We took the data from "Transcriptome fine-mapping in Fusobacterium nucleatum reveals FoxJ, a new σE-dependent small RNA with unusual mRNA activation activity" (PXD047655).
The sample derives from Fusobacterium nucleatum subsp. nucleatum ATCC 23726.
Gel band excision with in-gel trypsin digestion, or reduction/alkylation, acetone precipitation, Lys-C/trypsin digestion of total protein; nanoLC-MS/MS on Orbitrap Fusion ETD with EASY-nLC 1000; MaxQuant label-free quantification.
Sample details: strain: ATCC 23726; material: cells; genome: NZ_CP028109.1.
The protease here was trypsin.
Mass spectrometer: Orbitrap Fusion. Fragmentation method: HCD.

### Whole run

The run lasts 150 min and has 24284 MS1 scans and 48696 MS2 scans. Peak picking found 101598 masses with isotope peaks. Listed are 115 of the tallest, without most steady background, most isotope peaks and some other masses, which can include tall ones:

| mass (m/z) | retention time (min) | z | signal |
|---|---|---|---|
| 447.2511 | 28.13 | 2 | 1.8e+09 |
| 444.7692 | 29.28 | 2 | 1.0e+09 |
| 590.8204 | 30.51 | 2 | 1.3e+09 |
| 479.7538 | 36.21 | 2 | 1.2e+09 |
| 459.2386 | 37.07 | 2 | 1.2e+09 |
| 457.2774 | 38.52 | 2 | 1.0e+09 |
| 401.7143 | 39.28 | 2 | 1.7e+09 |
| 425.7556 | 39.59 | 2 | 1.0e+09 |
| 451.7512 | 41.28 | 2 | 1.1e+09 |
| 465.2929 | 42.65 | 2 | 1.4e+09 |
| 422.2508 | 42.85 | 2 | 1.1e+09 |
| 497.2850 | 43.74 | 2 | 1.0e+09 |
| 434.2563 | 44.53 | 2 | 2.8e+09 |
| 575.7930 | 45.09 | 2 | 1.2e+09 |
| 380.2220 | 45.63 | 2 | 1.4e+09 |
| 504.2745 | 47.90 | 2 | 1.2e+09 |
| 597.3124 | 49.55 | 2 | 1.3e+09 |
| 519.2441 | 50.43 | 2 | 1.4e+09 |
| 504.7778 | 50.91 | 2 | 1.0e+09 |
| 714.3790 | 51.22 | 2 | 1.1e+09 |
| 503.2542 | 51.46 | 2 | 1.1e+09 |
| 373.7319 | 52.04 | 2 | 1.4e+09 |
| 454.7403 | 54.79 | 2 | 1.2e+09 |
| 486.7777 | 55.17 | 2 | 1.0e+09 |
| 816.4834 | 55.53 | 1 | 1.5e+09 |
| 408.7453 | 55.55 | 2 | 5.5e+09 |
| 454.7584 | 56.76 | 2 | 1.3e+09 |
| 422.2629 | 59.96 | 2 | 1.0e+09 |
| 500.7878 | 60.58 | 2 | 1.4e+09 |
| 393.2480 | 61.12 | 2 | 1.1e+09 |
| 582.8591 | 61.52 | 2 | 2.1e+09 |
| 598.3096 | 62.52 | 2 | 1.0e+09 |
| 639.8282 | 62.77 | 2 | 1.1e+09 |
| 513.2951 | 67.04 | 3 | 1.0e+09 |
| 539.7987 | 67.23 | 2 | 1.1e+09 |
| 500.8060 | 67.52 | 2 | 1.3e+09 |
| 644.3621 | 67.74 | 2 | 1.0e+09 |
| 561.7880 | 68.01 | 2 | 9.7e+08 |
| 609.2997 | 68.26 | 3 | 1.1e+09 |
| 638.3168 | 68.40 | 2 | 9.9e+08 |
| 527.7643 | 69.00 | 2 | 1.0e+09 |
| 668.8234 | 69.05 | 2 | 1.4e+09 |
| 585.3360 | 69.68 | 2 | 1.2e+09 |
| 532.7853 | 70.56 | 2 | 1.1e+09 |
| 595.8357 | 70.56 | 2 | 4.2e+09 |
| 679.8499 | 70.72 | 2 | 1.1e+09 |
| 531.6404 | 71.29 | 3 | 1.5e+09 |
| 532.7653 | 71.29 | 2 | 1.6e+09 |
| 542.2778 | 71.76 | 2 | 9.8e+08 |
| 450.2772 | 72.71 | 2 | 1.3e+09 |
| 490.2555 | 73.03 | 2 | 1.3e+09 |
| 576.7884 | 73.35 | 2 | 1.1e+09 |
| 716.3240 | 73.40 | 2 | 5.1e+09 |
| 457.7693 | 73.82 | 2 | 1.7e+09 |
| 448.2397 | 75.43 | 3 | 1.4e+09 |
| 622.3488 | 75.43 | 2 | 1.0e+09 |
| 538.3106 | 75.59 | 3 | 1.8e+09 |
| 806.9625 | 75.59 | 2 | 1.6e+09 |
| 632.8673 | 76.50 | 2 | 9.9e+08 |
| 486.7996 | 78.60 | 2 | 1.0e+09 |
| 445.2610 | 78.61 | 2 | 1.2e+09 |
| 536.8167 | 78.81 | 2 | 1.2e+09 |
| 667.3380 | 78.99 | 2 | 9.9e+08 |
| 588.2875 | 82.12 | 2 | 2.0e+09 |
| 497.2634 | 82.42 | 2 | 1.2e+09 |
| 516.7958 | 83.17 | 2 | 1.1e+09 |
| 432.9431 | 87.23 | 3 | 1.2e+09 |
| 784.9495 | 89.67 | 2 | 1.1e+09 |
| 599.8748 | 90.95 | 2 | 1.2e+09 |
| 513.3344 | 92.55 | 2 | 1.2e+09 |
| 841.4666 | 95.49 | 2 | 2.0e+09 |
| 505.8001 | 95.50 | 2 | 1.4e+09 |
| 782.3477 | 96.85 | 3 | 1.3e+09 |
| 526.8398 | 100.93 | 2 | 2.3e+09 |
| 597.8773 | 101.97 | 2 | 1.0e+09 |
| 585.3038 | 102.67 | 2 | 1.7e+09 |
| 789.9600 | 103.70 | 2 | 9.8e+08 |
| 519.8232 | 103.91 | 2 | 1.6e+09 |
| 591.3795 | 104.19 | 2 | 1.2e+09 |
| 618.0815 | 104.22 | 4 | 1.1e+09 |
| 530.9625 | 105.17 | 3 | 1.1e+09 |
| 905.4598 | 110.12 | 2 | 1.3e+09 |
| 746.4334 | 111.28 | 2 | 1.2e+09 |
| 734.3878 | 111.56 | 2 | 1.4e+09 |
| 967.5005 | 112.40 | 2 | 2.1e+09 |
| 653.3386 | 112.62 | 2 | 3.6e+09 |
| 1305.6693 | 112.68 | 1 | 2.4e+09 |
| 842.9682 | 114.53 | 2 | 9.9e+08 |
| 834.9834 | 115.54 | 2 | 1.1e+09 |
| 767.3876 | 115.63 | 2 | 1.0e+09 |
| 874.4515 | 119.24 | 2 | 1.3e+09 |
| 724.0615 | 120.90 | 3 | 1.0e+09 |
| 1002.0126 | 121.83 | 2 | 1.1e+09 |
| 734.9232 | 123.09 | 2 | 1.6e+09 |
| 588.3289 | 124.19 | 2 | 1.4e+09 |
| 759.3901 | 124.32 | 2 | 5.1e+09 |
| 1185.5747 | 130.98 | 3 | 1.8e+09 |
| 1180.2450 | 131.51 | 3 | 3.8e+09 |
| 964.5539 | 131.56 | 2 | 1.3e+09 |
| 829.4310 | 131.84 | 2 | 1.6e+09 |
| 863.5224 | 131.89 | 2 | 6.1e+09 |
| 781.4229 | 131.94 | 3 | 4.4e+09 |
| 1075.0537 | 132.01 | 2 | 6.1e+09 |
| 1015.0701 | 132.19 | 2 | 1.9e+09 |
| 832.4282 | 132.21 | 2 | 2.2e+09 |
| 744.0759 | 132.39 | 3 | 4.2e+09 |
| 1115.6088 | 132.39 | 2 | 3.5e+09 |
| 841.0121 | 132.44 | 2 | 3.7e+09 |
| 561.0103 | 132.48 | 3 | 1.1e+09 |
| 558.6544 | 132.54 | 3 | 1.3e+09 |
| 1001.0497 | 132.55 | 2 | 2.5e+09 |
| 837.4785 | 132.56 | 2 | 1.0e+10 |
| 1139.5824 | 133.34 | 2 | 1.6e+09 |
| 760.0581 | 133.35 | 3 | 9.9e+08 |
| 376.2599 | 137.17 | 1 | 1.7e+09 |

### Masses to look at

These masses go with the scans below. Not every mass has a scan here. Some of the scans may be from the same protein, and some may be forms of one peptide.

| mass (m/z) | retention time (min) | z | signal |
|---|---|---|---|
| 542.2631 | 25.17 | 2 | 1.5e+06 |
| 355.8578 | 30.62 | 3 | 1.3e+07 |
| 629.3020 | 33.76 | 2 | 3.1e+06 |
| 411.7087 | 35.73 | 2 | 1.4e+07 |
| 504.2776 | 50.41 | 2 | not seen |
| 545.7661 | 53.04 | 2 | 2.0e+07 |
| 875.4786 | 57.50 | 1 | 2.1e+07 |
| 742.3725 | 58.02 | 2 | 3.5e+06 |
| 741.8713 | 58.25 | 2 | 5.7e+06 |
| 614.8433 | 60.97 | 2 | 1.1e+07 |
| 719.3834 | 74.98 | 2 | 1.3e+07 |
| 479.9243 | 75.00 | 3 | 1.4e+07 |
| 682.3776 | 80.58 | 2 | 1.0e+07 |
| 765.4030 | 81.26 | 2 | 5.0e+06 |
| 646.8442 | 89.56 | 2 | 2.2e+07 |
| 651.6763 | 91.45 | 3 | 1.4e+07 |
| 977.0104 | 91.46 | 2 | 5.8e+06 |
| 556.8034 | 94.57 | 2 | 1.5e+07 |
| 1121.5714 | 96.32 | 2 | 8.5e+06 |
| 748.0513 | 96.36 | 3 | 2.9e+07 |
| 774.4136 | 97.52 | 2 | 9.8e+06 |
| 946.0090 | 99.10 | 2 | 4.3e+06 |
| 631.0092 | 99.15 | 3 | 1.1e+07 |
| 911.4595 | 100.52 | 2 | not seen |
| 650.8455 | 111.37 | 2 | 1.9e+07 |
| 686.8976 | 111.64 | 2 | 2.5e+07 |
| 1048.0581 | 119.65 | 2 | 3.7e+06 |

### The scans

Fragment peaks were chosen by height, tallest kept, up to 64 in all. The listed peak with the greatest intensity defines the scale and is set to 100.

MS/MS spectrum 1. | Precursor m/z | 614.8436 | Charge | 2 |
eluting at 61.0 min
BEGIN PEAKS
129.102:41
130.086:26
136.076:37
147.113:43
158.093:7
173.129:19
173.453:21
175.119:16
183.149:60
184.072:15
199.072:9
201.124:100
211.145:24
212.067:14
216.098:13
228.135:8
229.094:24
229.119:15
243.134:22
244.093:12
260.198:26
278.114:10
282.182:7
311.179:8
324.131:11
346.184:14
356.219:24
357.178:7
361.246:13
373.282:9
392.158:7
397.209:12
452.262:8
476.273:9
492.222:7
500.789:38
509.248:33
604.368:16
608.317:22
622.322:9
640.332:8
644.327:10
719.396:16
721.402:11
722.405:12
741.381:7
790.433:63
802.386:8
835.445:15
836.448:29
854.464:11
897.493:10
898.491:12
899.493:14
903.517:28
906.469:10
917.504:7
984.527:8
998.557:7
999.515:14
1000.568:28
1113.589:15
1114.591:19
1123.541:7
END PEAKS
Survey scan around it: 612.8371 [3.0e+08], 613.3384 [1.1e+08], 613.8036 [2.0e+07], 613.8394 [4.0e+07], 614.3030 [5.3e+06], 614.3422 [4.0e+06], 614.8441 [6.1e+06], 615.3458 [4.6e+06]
Matches:
- DIPLADKDTLK 99%
Protein: DNA polymerase III PolC-type (polC, D5RFY0)
Fragment annotation:
  129.102 y1-H2O
  130.086 y1-NH3
  147.113 y1
  201.124 a2
  229.119 b2
  260.198 y2
  282.182 internal PLA
  361.246 y3
  397.209 internal PLAD
  452.262 y8++
  476.273 y4
  500.789 y9++
  604.368 y5
  640.332 internal PLADKD
  719.396 y6
  790.433 y7
  903.517 y8
  1000.568 y9

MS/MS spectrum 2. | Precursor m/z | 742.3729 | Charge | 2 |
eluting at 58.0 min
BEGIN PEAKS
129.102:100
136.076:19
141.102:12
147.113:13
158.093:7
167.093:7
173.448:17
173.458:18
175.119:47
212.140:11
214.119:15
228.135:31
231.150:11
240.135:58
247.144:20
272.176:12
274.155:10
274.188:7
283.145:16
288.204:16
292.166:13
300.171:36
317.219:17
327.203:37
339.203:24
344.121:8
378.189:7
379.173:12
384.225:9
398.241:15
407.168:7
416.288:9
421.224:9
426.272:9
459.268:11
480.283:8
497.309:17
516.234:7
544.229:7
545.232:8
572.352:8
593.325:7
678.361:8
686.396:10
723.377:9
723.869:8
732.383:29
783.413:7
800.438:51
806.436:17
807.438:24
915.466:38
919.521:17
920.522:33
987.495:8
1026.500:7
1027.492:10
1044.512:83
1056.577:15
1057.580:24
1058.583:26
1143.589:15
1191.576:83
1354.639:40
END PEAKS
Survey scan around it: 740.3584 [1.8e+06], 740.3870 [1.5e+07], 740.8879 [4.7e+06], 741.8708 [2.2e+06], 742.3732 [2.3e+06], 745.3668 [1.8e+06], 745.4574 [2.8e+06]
Matches:
- KYFEDNNLNAVR picked at isotope +1 99%
Protein: DNA polymerase III PolC-type (polC, D5RFY0)
Fragment annotation:
  136.076 Y immonium
  158.093 y1-NH3
  175.119 y1
  274.155 b2-H2O
  274.188 y2
  292.166 b2
  344.121 internal DNN
  398.241 internal LNAV
  421.224 b3-H2O
  459.268 y4
  572.352 y5
  686.396 y6
  783.413 y7-NH3
  800.438 y7
  915.466 y8
  1026.500 y9-H2O
  1044.512 y9
  1191.576 y10
  1354.639 y11

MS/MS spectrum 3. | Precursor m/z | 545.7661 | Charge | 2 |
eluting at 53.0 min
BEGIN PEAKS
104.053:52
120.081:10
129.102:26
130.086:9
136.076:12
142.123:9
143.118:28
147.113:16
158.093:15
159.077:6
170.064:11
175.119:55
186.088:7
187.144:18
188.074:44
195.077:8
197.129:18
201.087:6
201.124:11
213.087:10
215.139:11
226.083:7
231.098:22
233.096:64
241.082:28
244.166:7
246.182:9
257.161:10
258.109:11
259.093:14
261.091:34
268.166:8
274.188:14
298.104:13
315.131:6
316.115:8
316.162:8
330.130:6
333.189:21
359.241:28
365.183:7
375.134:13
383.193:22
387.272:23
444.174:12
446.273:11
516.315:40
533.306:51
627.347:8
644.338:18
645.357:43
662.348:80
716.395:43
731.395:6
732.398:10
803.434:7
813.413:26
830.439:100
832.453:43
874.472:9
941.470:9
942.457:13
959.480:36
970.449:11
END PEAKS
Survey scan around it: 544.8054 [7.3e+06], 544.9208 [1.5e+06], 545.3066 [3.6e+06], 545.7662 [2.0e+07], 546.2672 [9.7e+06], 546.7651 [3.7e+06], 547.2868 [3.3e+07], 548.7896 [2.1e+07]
Matches:
- MENAEEIVR 99%
Protein: DNA polymerase III PolC-type (polC, D5RFY0)
Fragment annotation:
  104.053 M immonium
  158.093 y1-NH3
  175.119 y1
  186.088 internal NA
  201.087 internal AE
  231.098 internal EE-CO
  233.096 a2
  241.082 internal EE-H2O
  257.161 y2-NH3
  259.093 internal EE
  261.091 b2
  274.188 y2
  315.131 internal ENA
  330.130 internal AEE
  375.134 b3
  387.272 y3
  444.174 internal ENAE
  516.315 y4
  627.347 y5-H2O
  645.357 y5
  716.395 y6
  813.413 y7-NH3
  830.439 y7
  941.470 y8-H2O
  942.457 y8-NH3
  959.480 y8

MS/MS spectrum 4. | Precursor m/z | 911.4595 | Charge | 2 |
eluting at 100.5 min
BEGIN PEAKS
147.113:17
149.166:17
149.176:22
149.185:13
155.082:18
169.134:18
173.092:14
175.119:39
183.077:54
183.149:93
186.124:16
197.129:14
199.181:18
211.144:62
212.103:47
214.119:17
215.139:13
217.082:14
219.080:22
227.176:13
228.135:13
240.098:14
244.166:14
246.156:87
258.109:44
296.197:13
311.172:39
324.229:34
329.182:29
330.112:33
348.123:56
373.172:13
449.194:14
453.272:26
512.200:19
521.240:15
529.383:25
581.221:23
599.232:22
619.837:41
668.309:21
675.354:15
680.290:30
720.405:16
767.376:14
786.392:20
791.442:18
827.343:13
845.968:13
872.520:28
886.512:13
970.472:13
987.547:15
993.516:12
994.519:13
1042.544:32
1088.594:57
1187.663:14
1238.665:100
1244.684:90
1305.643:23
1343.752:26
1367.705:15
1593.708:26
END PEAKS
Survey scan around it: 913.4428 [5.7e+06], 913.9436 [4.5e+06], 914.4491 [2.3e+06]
Matches:
- MSEMVGVTDVEDIIKR 50%
- MSEMVGVTDVEDLIKR 50%
Leucine and isoleucine cannot be told apart here.
Protein: DNA polymerase III PolC-type (polC, D5RFY0)
Fragment annotation (first sequence):
  175.119 y1
  219.080 b2
  330.112 b3-H2O
  348.123 b3
  373.172 internal GVTD
  529.383 y4
  872.520 y7
  987.547 y8
  1088.594 y9
  1187.663 y10
  1244.684 y11
  1343.752 y12

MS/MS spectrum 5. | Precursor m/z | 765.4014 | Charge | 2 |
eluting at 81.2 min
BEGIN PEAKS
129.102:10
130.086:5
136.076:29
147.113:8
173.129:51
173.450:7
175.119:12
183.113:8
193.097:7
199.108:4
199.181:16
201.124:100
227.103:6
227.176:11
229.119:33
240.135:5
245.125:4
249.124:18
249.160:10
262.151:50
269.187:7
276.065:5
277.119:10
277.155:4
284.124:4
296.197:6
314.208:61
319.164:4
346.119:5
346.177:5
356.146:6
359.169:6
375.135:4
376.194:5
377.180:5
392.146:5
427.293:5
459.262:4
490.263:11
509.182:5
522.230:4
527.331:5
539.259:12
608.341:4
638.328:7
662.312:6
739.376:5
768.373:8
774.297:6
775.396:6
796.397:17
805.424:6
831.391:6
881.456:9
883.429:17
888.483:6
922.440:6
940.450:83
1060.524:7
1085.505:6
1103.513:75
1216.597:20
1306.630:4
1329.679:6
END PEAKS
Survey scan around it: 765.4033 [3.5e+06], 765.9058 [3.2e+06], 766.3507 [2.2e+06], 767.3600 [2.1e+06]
Matches:
- SILLYGSGTVYNSR 99%
Protein: DNA polymerase III PolC-type (polC, D5RFY0)
Fragment annotation:
  136.076 Y immonium
  173.129 a2
  175.119 y1
  183.113 b2-H2O
  199.181 internal IL-CO
  201.124 b2
  227.176 internal IL
  245.125 y2-NH3
  249.160 internal LY-CO
  262.151 y2
  277.155 internal LY
  296.197 b3-H2O
  314.208 b3
  359.169 y3-NH3
  376.194 y3
  377.180 internal VYN
  427.293 b4
  522.230 y4-NH3
  539.259 y4
  638.328 y5
  739.376 y6
  796.397 y7
  883.429 y8
  922.440 y9-H2O
  940.450 y9
  1085.505 y10-H2O
  1103.513 y10
  1216.597 y11
  1329.679 y12

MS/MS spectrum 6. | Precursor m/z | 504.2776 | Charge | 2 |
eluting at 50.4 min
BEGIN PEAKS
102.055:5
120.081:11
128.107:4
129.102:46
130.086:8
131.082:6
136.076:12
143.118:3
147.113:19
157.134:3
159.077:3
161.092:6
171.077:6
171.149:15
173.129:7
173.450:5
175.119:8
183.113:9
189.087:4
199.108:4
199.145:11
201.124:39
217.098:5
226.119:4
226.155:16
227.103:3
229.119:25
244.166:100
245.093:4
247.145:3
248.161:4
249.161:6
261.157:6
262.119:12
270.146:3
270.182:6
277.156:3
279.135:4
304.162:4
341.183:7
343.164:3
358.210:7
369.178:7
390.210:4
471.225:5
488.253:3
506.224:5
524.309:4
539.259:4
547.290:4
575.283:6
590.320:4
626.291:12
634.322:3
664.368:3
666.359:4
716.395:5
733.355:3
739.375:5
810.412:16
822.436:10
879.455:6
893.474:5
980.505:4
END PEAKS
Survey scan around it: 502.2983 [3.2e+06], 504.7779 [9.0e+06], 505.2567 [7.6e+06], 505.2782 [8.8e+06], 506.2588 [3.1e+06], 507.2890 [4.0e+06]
Matches:
- KYGLGDLNK 90%
Protein: DNA polymerase III PolC-type (polC, D5RFY0)
Fragment annotation:
  129.102 y1-H2O
  130.086 y1-NH3
  136.076 Y immonium
  147.113 y1
  261.157 y2
  634.322 b6
  716.395 y7
  879.455 y8

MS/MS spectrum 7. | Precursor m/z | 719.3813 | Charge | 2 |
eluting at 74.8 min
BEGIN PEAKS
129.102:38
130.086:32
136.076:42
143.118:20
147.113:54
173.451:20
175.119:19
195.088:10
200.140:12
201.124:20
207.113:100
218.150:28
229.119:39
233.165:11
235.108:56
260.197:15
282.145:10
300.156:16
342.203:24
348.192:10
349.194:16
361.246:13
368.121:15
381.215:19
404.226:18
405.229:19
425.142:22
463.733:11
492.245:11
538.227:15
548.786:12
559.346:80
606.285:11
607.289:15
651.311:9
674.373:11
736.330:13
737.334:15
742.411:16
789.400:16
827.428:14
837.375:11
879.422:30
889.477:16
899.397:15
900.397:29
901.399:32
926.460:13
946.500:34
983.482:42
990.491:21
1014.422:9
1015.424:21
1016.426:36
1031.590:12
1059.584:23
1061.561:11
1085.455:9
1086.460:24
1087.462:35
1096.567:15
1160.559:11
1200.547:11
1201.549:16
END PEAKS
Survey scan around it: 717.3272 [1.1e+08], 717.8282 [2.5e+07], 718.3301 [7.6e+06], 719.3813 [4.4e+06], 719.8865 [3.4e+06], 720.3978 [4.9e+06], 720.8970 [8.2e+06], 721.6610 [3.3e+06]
Matches:
- LDILGHDDPTTIK 99%
Protein: DNA polymerase III PolC-type (polC, D5RFY0)
Fragment annotation:
  129.102 y1-H2O
  130.086 y1-NH3
  147.113 y1
  201.124 a2
  229.119 b2
  260.197 y2
  282.145 internal PTT-H2O
  300.156 internal PTT
  342.203 b3
  361.246 y3
  368.121 internal HDD
  425.142 internal GHDD
  463.733 y8++
  492.245 y9++
  548.786 y10++
  559.346 y5
  674.373 y6
  789.400 y7
  879.422 b8
  926.460 y8
  983.482 y9
  1096.567 y10
  1160.559 b11-H2O

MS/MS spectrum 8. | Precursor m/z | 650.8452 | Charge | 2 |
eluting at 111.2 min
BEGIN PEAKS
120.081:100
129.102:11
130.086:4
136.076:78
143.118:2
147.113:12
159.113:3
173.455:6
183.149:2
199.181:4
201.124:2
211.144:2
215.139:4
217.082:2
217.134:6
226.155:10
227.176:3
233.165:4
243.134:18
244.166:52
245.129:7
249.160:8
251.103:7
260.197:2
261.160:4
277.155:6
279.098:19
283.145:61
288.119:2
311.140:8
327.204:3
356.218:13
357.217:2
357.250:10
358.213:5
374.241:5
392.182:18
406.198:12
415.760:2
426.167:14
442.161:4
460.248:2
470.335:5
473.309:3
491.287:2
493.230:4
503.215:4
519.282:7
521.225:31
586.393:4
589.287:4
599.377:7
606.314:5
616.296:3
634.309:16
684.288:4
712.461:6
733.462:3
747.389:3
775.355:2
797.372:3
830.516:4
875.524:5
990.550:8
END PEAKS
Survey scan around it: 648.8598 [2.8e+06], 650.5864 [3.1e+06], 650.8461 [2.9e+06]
Matches:
- FYDYIELLPK 99%
Protein: DNA polymerase III PolC-type (polC, D5RFY0)
Fragment annotation:
  120.081 F immonium
  129.102 y1-H2O
  130.086 y1-NH3
  136.076 Y immonium
  147.113 y1
  183.149 internal LP-CO
  199.181 internal LL-CO
  211.144 internal LP
  215.139 internal IE-CO
  226.155 y2-H2O
  227.176 internal LL
  243.134 internal IE
  244.166 y2
  249.160 internal YI-CO
  251.103 internal YD-CO
  277.155 internal YI
  279.098 internal YD
  283.145 a2
  311.140 b2
  356.218 internal IEL
  357.250 y3
  392.182 internal DYI
  406.198 internal YIE
  426.167 b3
  442.161 internal YDY
  470.335 y4
  519.282 internal YIEL
  521.225 internal DYIE
  599.377 y5
  712.461 y6
  875.524 y7
  990.550 y8

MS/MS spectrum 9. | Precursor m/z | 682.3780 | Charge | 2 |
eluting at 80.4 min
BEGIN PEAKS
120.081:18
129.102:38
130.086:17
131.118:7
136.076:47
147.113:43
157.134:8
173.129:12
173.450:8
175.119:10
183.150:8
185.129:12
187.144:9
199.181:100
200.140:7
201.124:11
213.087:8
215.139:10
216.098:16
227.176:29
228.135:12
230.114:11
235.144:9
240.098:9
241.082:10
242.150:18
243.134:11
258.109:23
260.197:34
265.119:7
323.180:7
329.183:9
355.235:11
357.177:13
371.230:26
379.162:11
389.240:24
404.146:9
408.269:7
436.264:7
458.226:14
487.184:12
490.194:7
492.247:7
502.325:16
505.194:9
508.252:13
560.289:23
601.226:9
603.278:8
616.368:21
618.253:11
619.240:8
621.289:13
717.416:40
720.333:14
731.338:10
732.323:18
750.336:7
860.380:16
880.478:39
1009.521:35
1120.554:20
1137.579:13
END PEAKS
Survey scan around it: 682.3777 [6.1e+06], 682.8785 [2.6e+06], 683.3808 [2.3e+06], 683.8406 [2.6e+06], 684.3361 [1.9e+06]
Matches:
- LLQEYTNIEIK 99%
Protein: DNA polymerase III PolC-type (polC, D5RFY0)
Fragment annotation:
  129.102 y1-H2O
  130.086 y1-NH3
  136.076 Y immonium
  147.113 y1
  199.181 a2
  200.140 internal NI-CO
  215.139 internal IE-CO
  216.098 internal TN
  227.176 b2
  228.135 internal NI
  230.114 internal QE-CO
  240.098 internal QE-H2O
  242.150 internal LQ
  243.134 internal IE
  258.109 internal QE
  260.197 y2
  265.119 internal YT
  329.183 internal TNI
  355.235 b3
  357.177 internal NIE
  371.230 y3-H2O
  379.162 internal YTN
  389.240 y3
  458.226 internal TNIE
  492.247 internal YTNI
  502.325 y4
  560.289 y9-H2O++
  616.368 y5
  717.416 y6
  880.478 y7
  1009.521 y8
  1120.554 y9-NH3
  1137.579 y9

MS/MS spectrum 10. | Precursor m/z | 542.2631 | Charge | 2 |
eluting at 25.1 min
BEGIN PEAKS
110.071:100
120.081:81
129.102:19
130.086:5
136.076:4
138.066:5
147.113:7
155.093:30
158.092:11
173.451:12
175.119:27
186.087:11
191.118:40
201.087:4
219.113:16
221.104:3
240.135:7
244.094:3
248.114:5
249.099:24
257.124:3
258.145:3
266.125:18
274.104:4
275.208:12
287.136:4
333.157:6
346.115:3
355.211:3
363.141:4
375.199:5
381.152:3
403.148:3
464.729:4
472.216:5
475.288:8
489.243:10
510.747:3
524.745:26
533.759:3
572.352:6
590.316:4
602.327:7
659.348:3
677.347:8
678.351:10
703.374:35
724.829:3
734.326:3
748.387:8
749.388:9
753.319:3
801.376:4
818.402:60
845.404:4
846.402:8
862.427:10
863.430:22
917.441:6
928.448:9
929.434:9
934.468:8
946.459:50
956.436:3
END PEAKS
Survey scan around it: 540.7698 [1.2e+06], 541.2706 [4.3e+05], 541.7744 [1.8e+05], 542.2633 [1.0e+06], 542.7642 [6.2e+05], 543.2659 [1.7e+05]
Matches:
- HQDTINAER 99%
Protein: DNA polymerase III PolC-type (polC, D5RFY0)
Fragment annotation:
  110.071 H immonium
  158.092 y1-NH3
  175.119 y1
  186.087 internal NA
  201.087 internal AE
  244.094 internal QD
  248.114 b2-H2O
  249.099 b2-NH3
  266.125 b2
  287.136 y2-NH3
  363.141 b3-H2O
  375.199 y3
  381.152 b3
  464.729 y8-H2O++
  472.216 y4-NH3
  489.243 y4
  602.327 y5
  703.374 y6
  801.376 y7-NH3
  818.402 y7
  928.448 y8-H2O
  929.434 y8-NH3
  946.459 y8
Further peaks fit a co-eluting peptide: FANASDAEKK (2+), giving y1 147.113, b2 219.113, y2 275.208, b3 333.157, y4 475.288, y5 590.316, y6 677.347, y7 748.387, y8 862.427

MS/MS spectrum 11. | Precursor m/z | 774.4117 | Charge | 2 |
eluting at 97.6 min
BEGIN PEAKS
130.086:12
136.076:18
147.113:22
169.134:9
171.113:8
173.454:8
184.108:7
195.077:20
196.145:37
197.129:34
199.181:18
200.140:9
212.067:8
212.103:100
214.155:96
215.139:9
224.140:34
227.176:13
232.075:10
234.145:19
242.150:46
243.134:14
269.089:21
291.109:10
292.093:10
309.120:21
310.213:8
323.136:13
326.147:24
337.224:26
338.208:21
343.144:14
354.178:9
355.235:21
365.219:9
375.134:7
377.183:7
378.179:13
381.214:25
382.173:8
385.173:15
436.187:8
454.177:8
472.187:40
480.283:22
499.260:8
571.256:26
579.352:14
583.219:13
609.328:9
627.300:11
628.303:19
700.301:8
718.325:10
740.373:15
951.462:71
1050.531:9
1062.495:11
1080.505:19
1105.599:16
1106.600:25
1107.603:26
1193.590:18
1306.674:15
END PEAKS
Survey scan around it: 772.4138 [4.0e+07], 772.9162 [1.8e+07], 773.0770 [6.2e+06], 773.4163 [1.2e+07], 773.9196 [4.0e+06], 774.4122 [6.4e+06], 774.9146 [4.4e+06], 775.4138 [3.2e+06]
Matches:
- QIIIEPNMEVFSK 99%
Protein: DNA polymerase III PolC-type (polC, D5RFY0)
Fragment annotation:
  130.086 y1-NH3
  147.113 y1
  184.108 internal PN-CO
  199.181 internal II-CO
  212.103 internal PN
  214.155 a2
  215.139 internal IE-CO
  224.140 b2-H2O
  227.176 internal II
  234.145 y2
  242.150 b2
  243.134 internal IE
  337.224 b3-H2O
  338.208 b3-NH3
  343.144 internal PNM
  355.235 b3
  375.134 internal NME
  381.214 y3
  472.187 internal EPNM
  480.283 y4
  571.256 internal PNMEV
  579.352 b5-H2O
  609.328 y5
  718.325 internal PNMEVF
  740.373 y6
  951.462 y8
  1050.531 b9-H2O
  1062.495 y9-H2O
  1080.505 y9
  1193.590 y10
  1306.674 y11

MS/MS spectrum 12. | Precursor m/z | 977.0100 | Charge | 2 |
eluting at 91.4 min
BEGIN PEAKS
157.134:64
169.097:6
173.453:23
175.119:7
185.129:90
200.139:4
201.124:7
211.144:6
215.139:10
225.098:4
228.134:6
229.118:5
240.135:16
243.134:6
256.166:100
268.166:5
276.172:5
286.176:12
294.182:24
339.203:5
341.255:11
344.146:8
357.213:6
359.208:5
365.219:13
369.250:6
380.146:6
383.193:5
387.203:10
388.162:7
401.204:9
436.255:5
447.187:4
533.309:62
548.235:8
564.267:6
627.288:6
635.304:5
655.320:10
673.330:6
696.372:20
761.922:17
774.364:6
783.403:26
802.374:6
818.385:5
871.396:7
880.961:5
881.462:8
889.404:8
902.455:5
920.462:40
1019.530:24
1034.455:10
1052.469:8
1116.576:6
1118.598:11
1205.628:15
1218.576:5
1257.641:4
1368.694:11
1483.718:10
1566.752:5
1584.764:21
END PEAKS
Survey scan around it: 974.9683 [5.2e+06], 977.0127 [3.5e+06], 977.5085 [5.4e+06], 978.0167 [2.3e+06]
Matches:
- AIAITDYSVVHSYPAAFK 99%
Protein: DNA polymerase III PolC-type (polC, D5RFY0)
Fragment annotation:
  157.134 a2
  169.097 internal PA
  185.129 b2
  215.139 internal IT
  225.098 internal HS
  240.135 internal PAA
  256.166 b3
  268.166 internal AIT-H2O
  276.172 y2-H2O
  286.176 internal AIT
  294.182 y2
  341.255 a4
  365.219 y3
  369.250 b4
  380.146 internal TDY
  387.203 internal PAAF
  388.162 internal HSY
  401.204 internal AITD
  436.255 y4
  533.309 y5
  696.372 y6
  783.403 y7
  902.455 y8-H2O
  920.462 y8
  1019.530 y9
  1118.598 y10
  1205.628 y11
  1257.641 b12
  1368.694 y12
  1483.718 y13
  1566.752 y14-H2O
  1584.764 y14

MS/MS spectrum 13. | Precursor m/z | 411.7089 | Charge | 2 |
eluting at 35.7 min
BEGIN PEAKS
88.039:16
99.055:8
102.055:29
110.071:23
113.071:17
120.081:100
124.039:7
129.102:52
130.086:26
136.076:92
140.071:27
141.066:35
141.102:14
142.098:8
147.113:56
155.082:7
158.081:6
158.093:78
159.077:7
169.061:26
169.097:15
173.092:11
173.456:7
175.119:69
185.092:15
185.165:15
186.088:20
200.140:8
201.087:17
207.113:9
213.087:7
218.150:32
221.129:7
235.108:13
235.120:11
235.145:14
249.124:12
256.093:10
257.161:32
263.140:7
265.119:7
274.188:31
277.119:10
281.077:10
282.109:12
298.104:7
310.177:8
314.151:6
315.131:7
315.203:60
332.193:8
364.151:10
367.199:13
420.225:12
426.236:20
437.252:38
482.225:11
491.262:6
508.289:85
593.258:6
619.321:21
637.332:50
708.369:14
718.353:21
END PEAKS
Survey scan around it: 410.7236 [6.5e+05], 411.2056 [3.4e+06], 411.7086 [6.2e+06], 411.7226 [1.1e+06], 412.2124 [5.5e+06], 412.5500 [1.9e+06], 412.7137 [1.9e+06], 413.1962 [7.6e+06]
Matches:
- NAEAYVR 99%
Protein: DNA polymerase III PolC-type (polC, D5RFY0)
Fragment annotation:
  102.055 E immonium
  136.076 Y immonium
  158.093 a2
  169.061 b2-NH3
  173.092 internal AE-CO
  175.119 y1
  186.088 b2
  201.087 internal AE
  207.113 internal AY-CO
  235.108 internal AY
  235.145 internal YV-CO
  257.161 y2-NH3
  263.140 internal YV
  274.188 y2
  298.104 b3-NH3
  315.131 b3
  364.151 internal EAY
  420.225 y3-NH3
  437.252 y3
  491.262 y4-NH3
  508.289 y4
  619.321 y5-H2O
  637.332 y5
  708.369 y6

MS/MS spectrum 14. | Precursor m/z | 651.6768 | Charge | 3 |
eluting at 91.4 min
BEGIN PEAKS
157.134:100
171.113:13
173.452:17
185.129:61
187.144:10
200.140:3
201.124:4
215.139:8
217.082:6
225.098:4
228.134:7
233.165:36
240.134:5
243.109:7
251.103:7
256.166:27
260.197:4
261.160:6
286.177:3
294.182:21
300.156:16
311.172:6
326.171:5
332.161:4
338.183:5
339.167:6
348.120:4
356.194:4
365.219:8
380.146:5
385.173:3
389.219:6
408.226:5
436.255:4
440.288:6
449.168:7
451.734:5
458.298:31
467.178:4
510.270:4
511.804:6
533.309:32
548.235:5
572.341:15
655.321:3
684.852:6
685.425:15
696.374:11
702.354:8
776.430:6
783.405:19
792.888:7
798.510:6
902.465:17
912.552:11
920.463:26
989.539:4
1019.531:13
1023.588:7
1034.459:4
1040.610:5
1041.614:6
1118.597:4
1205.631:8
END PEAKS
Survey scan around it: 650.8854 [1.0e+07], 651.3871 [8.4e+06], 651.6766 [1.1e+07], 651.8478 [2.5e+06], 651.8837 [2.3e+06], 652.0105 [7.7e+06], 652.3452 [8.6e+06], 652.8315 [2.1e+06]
The same neutral mass as scan 12, in a different charge state and at about the same time. Shared peaks include that scan's y4, y5, y6, y7, y8, y9, y10 and y11.
Matches:
- AIAITDYSVVHSYPAAFK 99%
Protein: DNA polymerase III PolC-type (polC, D5RFY0)
Fragment annotation:
  157.134 a2
  185.129 b2
  187.144 internal IT-CO
  215.139 internal IT
  217.082 internal TD
  225.098 internal HS
  240.134 internal PAA
  251.103 internal YS
  256.166 b3
  286.177 internal AIT
  294.182 y2
  332.161 internal YPA
  365.219 y3
  380.146 internal TDY
  436.255 y4
  451.734 y8-H2O++
  467.178 internal TDYS
  510.270 y9++
  533.309 y5
  684.852 y12++
  696.374 y6
  783.405 y7
  792.888 y14++
  920.463 y8
  1019.531 y9
  1118.597 y10
  1205.631 y11
Further peaks fit a co-eluting peptide: FIQNILNPTLK (2+), giving y2 260.197, b2 261.160, b3 389.219, y4 458.298, y5 572.341, y6 685.425, y7 798.510, y8 912.552, y9 1040.610

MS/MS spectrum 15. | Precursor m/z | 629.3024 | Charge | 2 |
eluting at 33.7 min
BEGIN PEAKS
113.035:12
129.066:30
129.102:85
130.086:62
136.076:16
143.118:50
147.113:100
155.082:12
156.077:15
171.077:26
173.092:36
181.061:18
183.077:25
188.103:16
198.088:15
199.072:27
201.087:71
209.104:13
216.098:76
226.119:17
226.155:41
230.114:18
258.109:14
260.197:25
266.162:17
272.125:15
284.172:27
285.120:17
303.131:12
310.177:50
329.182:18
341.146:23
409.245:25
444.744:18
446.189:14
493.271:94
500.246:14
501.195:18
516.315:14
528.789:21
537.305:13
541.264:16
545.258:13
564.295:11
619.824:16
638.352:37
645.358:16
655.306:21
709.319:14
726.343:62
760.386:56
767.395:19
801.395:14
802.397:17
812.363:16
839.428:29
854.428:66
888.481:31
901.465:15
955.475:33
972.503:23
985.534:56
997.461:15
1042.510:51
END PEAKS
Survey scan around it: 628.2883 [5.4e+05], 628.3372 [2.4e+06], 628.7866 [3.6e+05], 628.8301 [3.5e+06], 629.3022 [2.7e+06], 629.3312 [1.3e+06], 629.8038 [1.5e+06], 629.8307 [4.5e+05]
Matches:
- TNSTSETQVYK 99%
Protein: DNA polymerase III PolC-type (polC, D5RFY0)
Fragment annotation:
  129.102 y1-H2O
  130.086 y1-NH3
  136.076 Y immonium
  147.113 y1
  188.103 a2
  198.088 b2-H2O
  199.072 b2-NH3
  216.098 b2
  285.120 b3-H2O
  303.131 b3
  310.177 y2
  329.182 internal TQV
  409.245 y3
  446.189 internal SETQ
  537.305 y4
  638.352 y5
  767.395 y6
  854.428 y7
  955.475 y8
  1042.510 y9
Further peaks fit a co-eluting peptide: EAAPKDEANAIK (2+), giving b2 201.087, y2 260.197, b3 272.125, y5 516.315, y6 645.358, y7 760.386, y8 888.481, y9 985.534, b10 997.461

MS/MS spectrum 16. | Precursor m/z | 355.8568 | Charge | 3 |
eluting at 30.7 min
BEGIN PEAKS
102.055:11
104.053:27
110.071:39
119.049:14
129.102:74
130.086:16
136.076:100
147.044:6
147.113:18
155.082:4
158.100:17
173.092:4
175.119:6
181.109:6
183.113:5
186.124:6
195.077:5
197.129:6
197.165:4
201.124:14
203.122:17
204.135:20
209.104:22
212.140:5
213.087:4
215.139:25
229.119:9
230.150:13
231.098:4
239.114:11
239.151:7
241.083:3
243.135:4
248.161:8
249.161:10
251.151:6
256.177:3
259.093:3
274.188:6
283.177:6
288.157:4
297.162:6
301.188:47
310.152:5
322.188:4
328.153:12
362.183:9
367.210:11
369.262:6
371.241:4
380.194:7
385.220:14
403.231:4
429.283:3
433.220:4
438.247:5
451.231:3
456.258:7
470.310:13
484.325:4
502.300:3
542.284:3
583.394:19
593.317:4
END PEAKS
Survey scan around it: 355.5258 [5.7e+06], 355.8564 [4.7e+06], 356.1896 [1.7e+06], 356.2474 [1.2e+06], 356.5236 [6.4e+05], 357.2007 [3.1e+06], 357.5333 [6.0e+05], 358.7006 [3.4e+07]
Matches:
- MVELHAHTK 99%
Protein: DNA polymerase III PolC-type (polC, D5RFY0)
Fragment annotation:
  102.055 E immonium
  104.053 M immonium
  110.071 H immonium
  129.102 y1-H2O
  130.086 y1-NH3
  147.113 y1
  203.122 a2
  230.150 y2-H2O
  248.161 y2
  288.157 y5-H2O++
  297.162 y5++
  310.152 internal AHT
  322.188 internal LHA
  362.183 internal ELH-H2O
  367.210 y3-H2O
  380.194 internal ELH
  385.220 y3
  438.247 y4-H2O
  451.231 internal ELHA
  456.258 y4
  593.317 y5

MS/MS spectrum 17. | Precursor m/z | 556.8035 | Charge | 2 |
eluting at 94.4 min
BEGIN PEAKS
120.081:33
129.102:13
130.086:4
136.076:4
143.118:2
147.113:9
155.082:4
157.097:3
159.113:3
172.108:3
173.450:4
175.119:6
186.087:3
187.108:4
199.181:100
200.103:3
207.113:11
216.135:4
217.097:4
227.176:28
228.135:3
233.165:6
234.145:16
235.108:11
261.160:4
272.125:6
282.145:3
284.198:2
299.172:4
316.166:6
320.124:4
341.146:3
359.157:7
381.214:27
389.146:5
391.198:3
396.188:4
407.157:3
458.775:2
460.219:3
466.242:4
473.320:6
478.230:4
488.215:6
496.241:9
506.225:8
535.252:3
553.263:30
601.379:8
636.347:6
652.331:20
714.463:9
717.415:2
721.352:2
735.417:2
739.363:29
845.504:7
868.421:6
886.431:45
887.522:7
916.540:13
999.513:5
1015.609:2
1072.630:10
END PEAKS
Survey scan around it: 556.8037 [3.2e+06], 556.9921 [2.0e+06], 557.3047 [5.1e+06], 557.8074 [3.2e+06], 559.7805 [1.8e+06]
Matches:
- IIFSVGDFSK 99%
Protein: DNA polymerase III PolC-type (polC, D5RFY0)
Fragment annotation:
  120.081 F immonium
  129.102 y1-H2O
  130.086 y1-NH3
  147.113 y1
  157.097 internal VG
  159.113 internal SV-CO
  187.108 internal SV
  199.181 a2
  207.113 internal FS-CO
  216.135 y2-H2O
  217.097 internal FS-H2O
  227.176 b2
  233.165 internal IF-CO
  234.145 y2
  235.108 internal FS
  261.160 internal IF
  272.125 internal VGD
  320.124 internal GDF
  359.157 internal SVGD
  381.214 y3
  391.198 internal FSVG
  407.157 internal GDFS
  478.230 y4-H2O
  496.241 y4
  535.252 y5-H2O
  553.263 y5
  652.331 y6
  721.352 y7-H2O
  739.363 y7
  868.421 y8-H2O
  886.431 y8
  999.513 y9
Further peaks fit a co-eluting peptide: QAVGGAIGVAMLQGIKR (3+), giving y1 175.119, b2 200.103, b3 299.172, y4 473.320, y5 601.379, y6 714.463, y7 845.504, y8 916.540, y9 1015.609, y10 1072.630

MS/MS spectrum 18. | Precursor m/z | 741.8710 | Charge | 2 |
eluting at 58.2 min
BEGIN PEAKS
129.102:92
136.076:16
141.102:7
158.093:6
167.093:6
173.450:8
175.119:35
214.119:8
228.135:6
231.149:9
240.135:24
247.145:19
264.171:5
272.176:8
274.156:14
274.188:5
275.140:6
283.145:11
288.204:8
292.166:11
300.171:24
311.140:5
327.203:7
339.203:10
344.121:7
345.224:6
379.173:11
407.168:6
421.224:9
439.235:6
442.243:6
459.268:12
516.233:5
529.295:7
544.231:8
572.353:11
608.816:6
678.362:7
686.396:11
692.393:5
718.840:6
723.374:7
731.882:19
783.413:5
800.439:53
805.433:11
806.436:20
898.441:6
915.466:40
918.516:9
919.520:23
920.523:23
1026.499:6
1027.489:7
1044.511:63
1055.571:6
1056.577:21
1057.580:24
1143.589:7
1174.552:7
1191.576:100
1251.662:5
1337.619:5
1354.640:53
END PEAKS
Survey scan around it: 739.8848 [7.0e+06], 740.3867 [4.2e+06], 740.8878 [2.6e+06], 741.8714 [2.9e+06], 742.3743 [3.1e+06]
Matches:
- KYFEDNNLNAVR 99%
Protein: DNA polymerase III PolC-type (polC, D5RFY0)
Fragment annotation:
  136.076 Y immonium
  158.093 y1-NH3
  175.119 y1
  228.135 internal NL
  264.171 a2
  274.156 b2-H2O
  274.188 y2
  275.140 b2-NH3
  283.145 internal YF-CO
  292.166 b2
  311.140 internal YF
  344.121 internal DNN
  345.224 y3
  421.224 b3-H2O
  439.235 b3
  442.243 y4-NH3
  459.268 y4
  572.353 y5
  686.396 y6
  783.413 y7-NH3
  800.439 y7
  898.441 y8-NH3
  915.466 y8
  1026.499 y9-H2O
  1027.489 y9-NH3
  1044.511 y9
  1174.552 y10-NH3
  1191.576 y10
  1337.619 y11-NH3
  1354.640 y11

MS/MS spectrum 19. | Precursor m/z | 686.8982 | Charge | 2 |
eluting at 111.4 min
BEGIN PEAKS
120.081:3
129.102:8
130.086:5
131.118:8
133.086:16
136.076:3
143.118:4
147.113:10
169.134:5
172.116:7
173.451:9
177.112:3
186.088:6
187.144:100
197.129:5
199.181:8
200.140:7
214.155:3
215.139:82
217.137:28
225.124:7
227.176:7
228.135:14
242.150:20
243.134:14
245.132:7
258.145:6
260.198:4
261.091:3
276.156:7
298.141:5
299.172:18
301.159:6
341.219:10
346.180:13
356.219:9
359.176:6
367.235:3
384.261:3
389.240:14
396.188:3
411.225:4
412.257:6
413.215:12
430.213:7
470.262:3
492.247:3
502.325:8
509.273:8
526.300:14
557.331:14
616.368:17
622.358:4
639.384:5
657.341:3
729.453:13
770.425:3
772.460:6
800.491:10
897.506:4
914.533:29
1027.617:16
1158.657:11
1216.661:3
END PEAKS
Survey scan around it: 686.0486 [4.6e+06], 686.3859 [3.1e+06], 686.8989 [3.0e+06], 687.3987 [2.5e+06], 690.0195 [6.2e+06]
Matches:
- TLMINAINILEK 99%
Protein: DNA polymerase III PolC-type (polC, D5RFY0)
Fragment annotation:
  129.102 y1-H2O
  130.086 y1-NH3
  147.113 y1
  186.088 internal NA
  187.144 a2
  197.129 b2-H2O
  199.181 internal IL-CO
  200.140 internal IN-CO
  215.139 b2
  217.137 internal LM-CO
  225.124 internal LE-H2O
  227.176 internal IL
  228.135 internal IN
  243.134 internal LE
  245.132 internal LM
  258.145 y2-H2O
  276.156 y2
  299.172 internal INA
  341.219 internal INI
  346.180 b3
  356.219 internal ILE
  359.176 internal MIN
  389.240 y3
  412.257 internal INAI
  413.215 internal NAIN
  430.213 internal MINA
  470.262 internal NILE
  502.325 y4
  616.368 y5
  729.453 y6
  800.491 y7
  897.506 y8-NH3
  914.533 y8
  1027.617 y9
  1158.657 y10

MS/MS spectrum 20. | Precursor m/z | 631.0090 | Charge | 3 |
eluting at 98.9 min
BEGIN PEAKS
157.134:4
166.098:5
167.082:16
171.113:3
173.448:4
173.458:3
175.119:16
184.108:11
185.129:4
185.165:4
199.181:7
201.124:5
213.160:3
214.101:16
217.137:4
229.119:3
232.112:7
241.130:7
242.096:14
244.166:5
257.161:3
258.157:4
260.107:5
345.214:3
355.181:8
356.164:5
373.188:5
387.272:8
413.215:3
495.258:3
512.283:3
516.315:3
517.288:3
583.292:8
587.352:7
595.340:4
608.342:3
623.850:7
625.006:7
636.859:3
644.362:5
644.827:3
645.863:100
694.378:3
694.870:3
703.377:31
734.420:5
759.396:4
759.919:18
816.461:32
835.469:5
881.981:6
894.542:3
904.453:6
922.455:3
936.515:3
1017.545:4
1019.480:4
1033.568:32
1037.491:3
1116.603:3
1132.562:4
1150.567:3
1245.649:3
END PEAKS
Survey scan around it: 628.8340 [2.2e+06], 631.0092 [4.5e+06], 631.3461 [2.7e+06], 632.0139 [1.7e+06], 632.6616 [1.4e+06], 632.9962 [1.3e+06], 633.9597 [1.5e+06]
Matches:
- QMLIDTRPTTFAELVR 99%
Protein: DNA polymerase III PolC-type (polC, D5RFY0)
Fragment annotation:
  175.119 y1
  185.165 internal LV-CO
  201.124 internal ID-CO
  213.160 internal LV
  229.119 internal ID
  232.112 a2
  242.096 b2-H2O
  257.161 y2-NH3
  258.157 internal TR
  260.107 b2
  355.181 b3-H2O
  356.164 b3-NH3
  373.188 b3
  387.272 y3
  516.315 y4
  517.288 y9++
  583.292 b5-H2O
  587.352 y5
  595.340 y10++
  625.006 parent-H2O+++
  636.859 y11-H2O++
  645.863 y11++
  694.378 y12-H2O++
  694.870 y12-NH3++
  703.377 y12++
  734.420 y6
  759.919 y13++
  816.461 y14++
  835.469 y7
  881.981 y15++
  936.515 y8
  1033.568 y9

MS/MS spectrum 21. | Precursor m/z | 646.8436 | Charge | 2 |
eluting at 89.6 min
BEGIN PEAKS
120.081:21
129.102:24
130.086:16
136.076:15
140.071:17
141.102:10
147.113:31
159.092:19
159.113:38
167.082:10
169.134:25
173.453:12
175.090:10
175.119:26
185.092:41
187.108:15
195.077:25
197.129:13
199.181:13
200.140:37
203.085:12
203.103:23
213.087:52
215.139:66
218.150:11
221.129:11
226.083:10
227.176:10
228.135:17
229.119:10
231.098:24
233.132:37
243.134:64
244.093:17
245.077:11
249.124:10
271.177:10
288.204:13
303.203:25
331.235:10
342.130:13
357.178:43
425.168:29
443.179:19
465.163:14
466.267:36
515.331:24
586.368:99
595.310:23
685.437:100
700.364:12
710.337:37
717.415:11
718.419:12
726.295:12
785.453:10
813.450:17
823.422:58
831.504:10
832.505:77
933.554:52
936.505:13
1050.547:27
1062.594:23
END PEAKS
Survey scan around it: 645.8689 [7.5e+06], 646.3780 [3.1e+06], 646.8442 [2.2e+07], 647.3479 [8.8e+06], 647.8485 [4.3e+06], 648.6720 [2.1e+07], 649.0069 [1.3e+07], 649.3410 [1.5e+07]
Matches:
- IENILDEYGVK 99%
Protein: DNA polymerase III PolC-type (polC, D5RFY0)
Fragment annotation:
  129.102 y1-H2O
  130.086 y1-NH3
  136.076 Y immonium
  147.113 y1
  215.139 a2
  243.134 b2
  303.203 y3
  357.178 b3
  465.163 internal DEYG
  466.267 y4
  595.310 y5
  710.337 y6
  823.422 y7
  936.505 y8
  1050.547 y9
Further peaks fit a co-eluting peptide: ETETFVANIIR (2+), giving y1 175.119, b2 231.098, y2 288.204, y4 515.331, y5 586.368, y6 685.437, y7 832.505, y8 933.554, y9 1062.594

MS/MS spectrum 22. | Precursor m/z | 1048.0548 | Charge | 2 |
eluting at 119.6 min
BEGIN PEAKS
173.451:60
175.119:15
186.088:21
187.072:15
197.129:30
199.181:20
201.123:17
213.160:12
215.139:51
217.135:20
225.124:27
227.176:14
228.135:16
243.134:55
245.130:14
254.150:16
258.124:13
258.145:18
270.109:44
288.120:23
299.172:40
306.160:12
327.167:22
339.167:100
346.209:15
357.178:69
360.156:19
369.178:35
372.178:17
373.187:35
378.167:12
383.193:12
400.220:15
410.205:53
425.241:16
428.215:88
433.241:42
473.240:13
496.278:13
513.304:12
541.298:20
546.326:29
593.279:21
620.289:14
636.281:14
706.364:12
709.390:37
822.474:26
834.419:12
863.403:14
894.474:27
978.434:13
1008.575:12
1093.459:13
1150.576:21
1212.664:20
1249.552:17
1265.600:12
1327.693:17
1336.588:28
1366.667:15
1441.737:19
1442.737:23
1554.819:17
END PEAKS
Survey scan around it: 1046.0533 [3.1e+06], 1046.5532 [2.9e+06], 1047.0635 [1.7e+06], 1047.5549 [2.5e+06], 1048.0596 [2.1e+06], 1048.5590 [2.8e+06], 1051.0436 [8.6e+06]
Matches:
- ELNAIINN[Deamidated]GFSVLYLSAQK 98%
Protein: DNA polymerase III PolC-type (polC, D5RFY0)
Fragment annotation:
  186.088 internal NA
  199.181 internal II-CO
  201.123 internal LS
  213.160 internal VL
  215.139 a2
  225.124 b2-H2O
  227.176 internal II
  228.135 internal LN
  243.134 b2
  258.145 y2-NH3
  299.172 internal LNA
  339.167 b3-H2O
  346.209 y3
  357.178 b3
  400.220 a4
  410.205 b4-H2O
  428.215 b4
  433.241 y4
  496.278 y9-NH3++
  513.304 a5
  541.298 b5
  546.326 y5
  709.390 y6
  822.474 y7
  1008.575 y9
  1212.664 y11
  1327.693 y12
  1441.737 y13
  1442.737 y13 iso1
  1554.819 y14

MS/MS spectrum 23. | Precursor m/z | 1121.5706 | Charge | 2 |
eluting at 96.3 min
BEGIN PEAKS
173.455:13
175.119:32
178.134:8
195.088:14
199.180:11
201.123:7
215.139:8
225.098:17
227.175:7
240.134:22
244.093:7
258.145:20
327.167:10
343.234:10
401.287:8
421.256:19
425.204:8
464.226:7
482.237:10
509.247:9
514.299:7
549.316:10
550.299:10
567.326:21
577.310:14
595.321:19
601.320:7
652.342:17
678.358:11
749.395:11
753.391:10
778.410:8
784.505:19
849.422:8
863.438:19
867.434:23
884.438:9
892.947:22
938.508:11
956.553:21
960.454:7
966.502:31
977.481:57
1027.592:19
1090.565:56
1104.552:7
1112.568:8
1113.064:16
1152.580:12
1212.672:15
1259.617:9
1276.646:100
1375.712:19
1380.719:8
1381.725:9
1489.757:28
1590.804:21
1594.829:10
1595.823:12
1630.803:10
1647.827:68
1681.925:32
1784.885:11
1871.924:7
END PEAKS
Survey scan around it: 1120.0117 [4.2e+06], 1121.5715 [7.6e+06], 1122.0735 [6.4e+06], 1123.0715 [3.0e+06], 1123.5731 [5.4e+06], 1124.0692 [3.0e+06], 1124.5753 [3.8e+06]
Matches:
- ISGLSHGTNVWLNNAQEFVR 99%
Protein: DNA polymerase III PolC-type (polC, D5RFY0)
Fragment annotation:
  175.119 y1
  195.088 internal HG
  201.123 b2
  225.098 internal SH
  240.134 b3-H2O
  258.145 b3
  421.256 y3
  550.299 y4
  567.326 a6
  577.310 b6-H2O
  595.321 b6
  652.342 b7
  678.358 y5
  749.395 y6
  753.391 b8
  849.422 b9-H2O
  863.438 y7
  867.434 b9
  884.438 y15-NH3++
  892.947 y15++
  938.508 a10
  960.454 y8-NH3
  966.502 b10
  977.481 y8
  1090.565 y9
  1112.568 parent-H2O++
  1113.064 parent-NH3++
  1152.580 b11
  1259.617 y10-NH3
  1276.646 y10
  1375.712 y11
  1489.757 y12
  1590.804 y13
  1630.803 y14-NH3
  1647.827 y14
  1784.885 y15
  1871.924 y16

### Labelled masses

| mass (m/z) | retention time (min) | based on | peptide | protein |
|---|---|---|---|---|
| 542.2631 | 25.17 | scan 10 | HQDTINAER | polC |
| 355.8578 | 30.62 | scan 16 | MVELHAHTK | polC |
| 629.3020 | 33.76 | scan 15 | TNSTSETQVYK | polC |
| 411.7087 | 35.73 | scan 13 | NAEAYVR | polC |
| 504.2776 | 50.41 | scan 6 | KYGLGDLNK | polC |
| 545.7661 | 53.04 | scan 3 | MENAEEIVR | polC |
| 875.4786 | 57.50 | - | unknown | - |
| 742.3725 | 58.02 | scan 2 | KYFEDNNLNAVR picked at isotope +1 | polC |
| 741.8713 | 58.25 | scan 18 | KYFEDNNLNAVR | polC |
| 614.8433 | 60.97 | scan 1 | DIPLADKDTLK | polC |
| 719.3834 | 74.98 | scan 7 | LDILGHDDPTTIK | polC |
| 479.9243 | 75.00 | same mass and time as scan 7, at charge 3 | LDILGHDDPTTIK | polC |
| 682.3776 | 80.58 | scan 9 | LLQEYTNIEIK | polC |
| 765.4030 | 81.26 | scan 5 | SILLYGSGTVYNSR | polC |
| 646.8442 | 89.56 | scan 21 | IENILDEYGVK | polC |
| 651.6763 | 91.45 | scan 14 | AIAITDYSVVHSYPAAFK | polC |
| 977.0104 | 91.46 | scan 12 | AIAITDYSVVHSYPAAFK | polC |
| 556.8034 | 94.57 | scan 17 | IIFSVGDFSK | polC |
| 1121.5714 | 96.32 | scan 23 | ISGLSHGTNVWLNNAQEFVR | polC |
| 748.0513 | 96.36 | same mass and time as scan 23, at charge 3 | ISGLSHGTNVWLNNAQEFVR | polC |
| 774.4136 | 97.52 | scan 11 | QIIIEPNMEVFSK | polC |
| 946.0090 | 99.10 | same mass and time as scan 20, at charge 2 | QMLIDTRPTTFAELVR | polC |
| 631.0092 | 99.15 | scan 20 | QMLIDTRPTTFAELVR | polC |
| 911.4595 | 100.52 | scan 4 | MSEMVGVTDVEDIIKR (I or L uncertain) | polC |
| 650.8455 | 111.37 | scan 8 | FYDYIELLPK | polC |
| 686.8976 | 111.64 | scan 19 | TLMINAINILEK | polC |
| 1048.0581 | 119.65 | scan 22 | ELNAIINN[Deamidated]GFSVLYLSAQK | polC |

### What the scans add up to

- Scans 1, 2, 3, 4, 5, 6, 7, 8, 9, 10, 11, 12, 13, 14, 15, 16, 17, 18, 19, 20, 21, 22 and 23: 21 peptides of DNA polymerase III PolC-type (polC, D5RFY0). These scans cover residues 10-22, 146-156, 160-169, 185-193, 199-209, 311-322, 335-359, 367-384, 552-560, 695-704, 761-774, 833-841, 867-885, 1019-1037, 1104-1138 and 1172-1207 of its 1454 residues.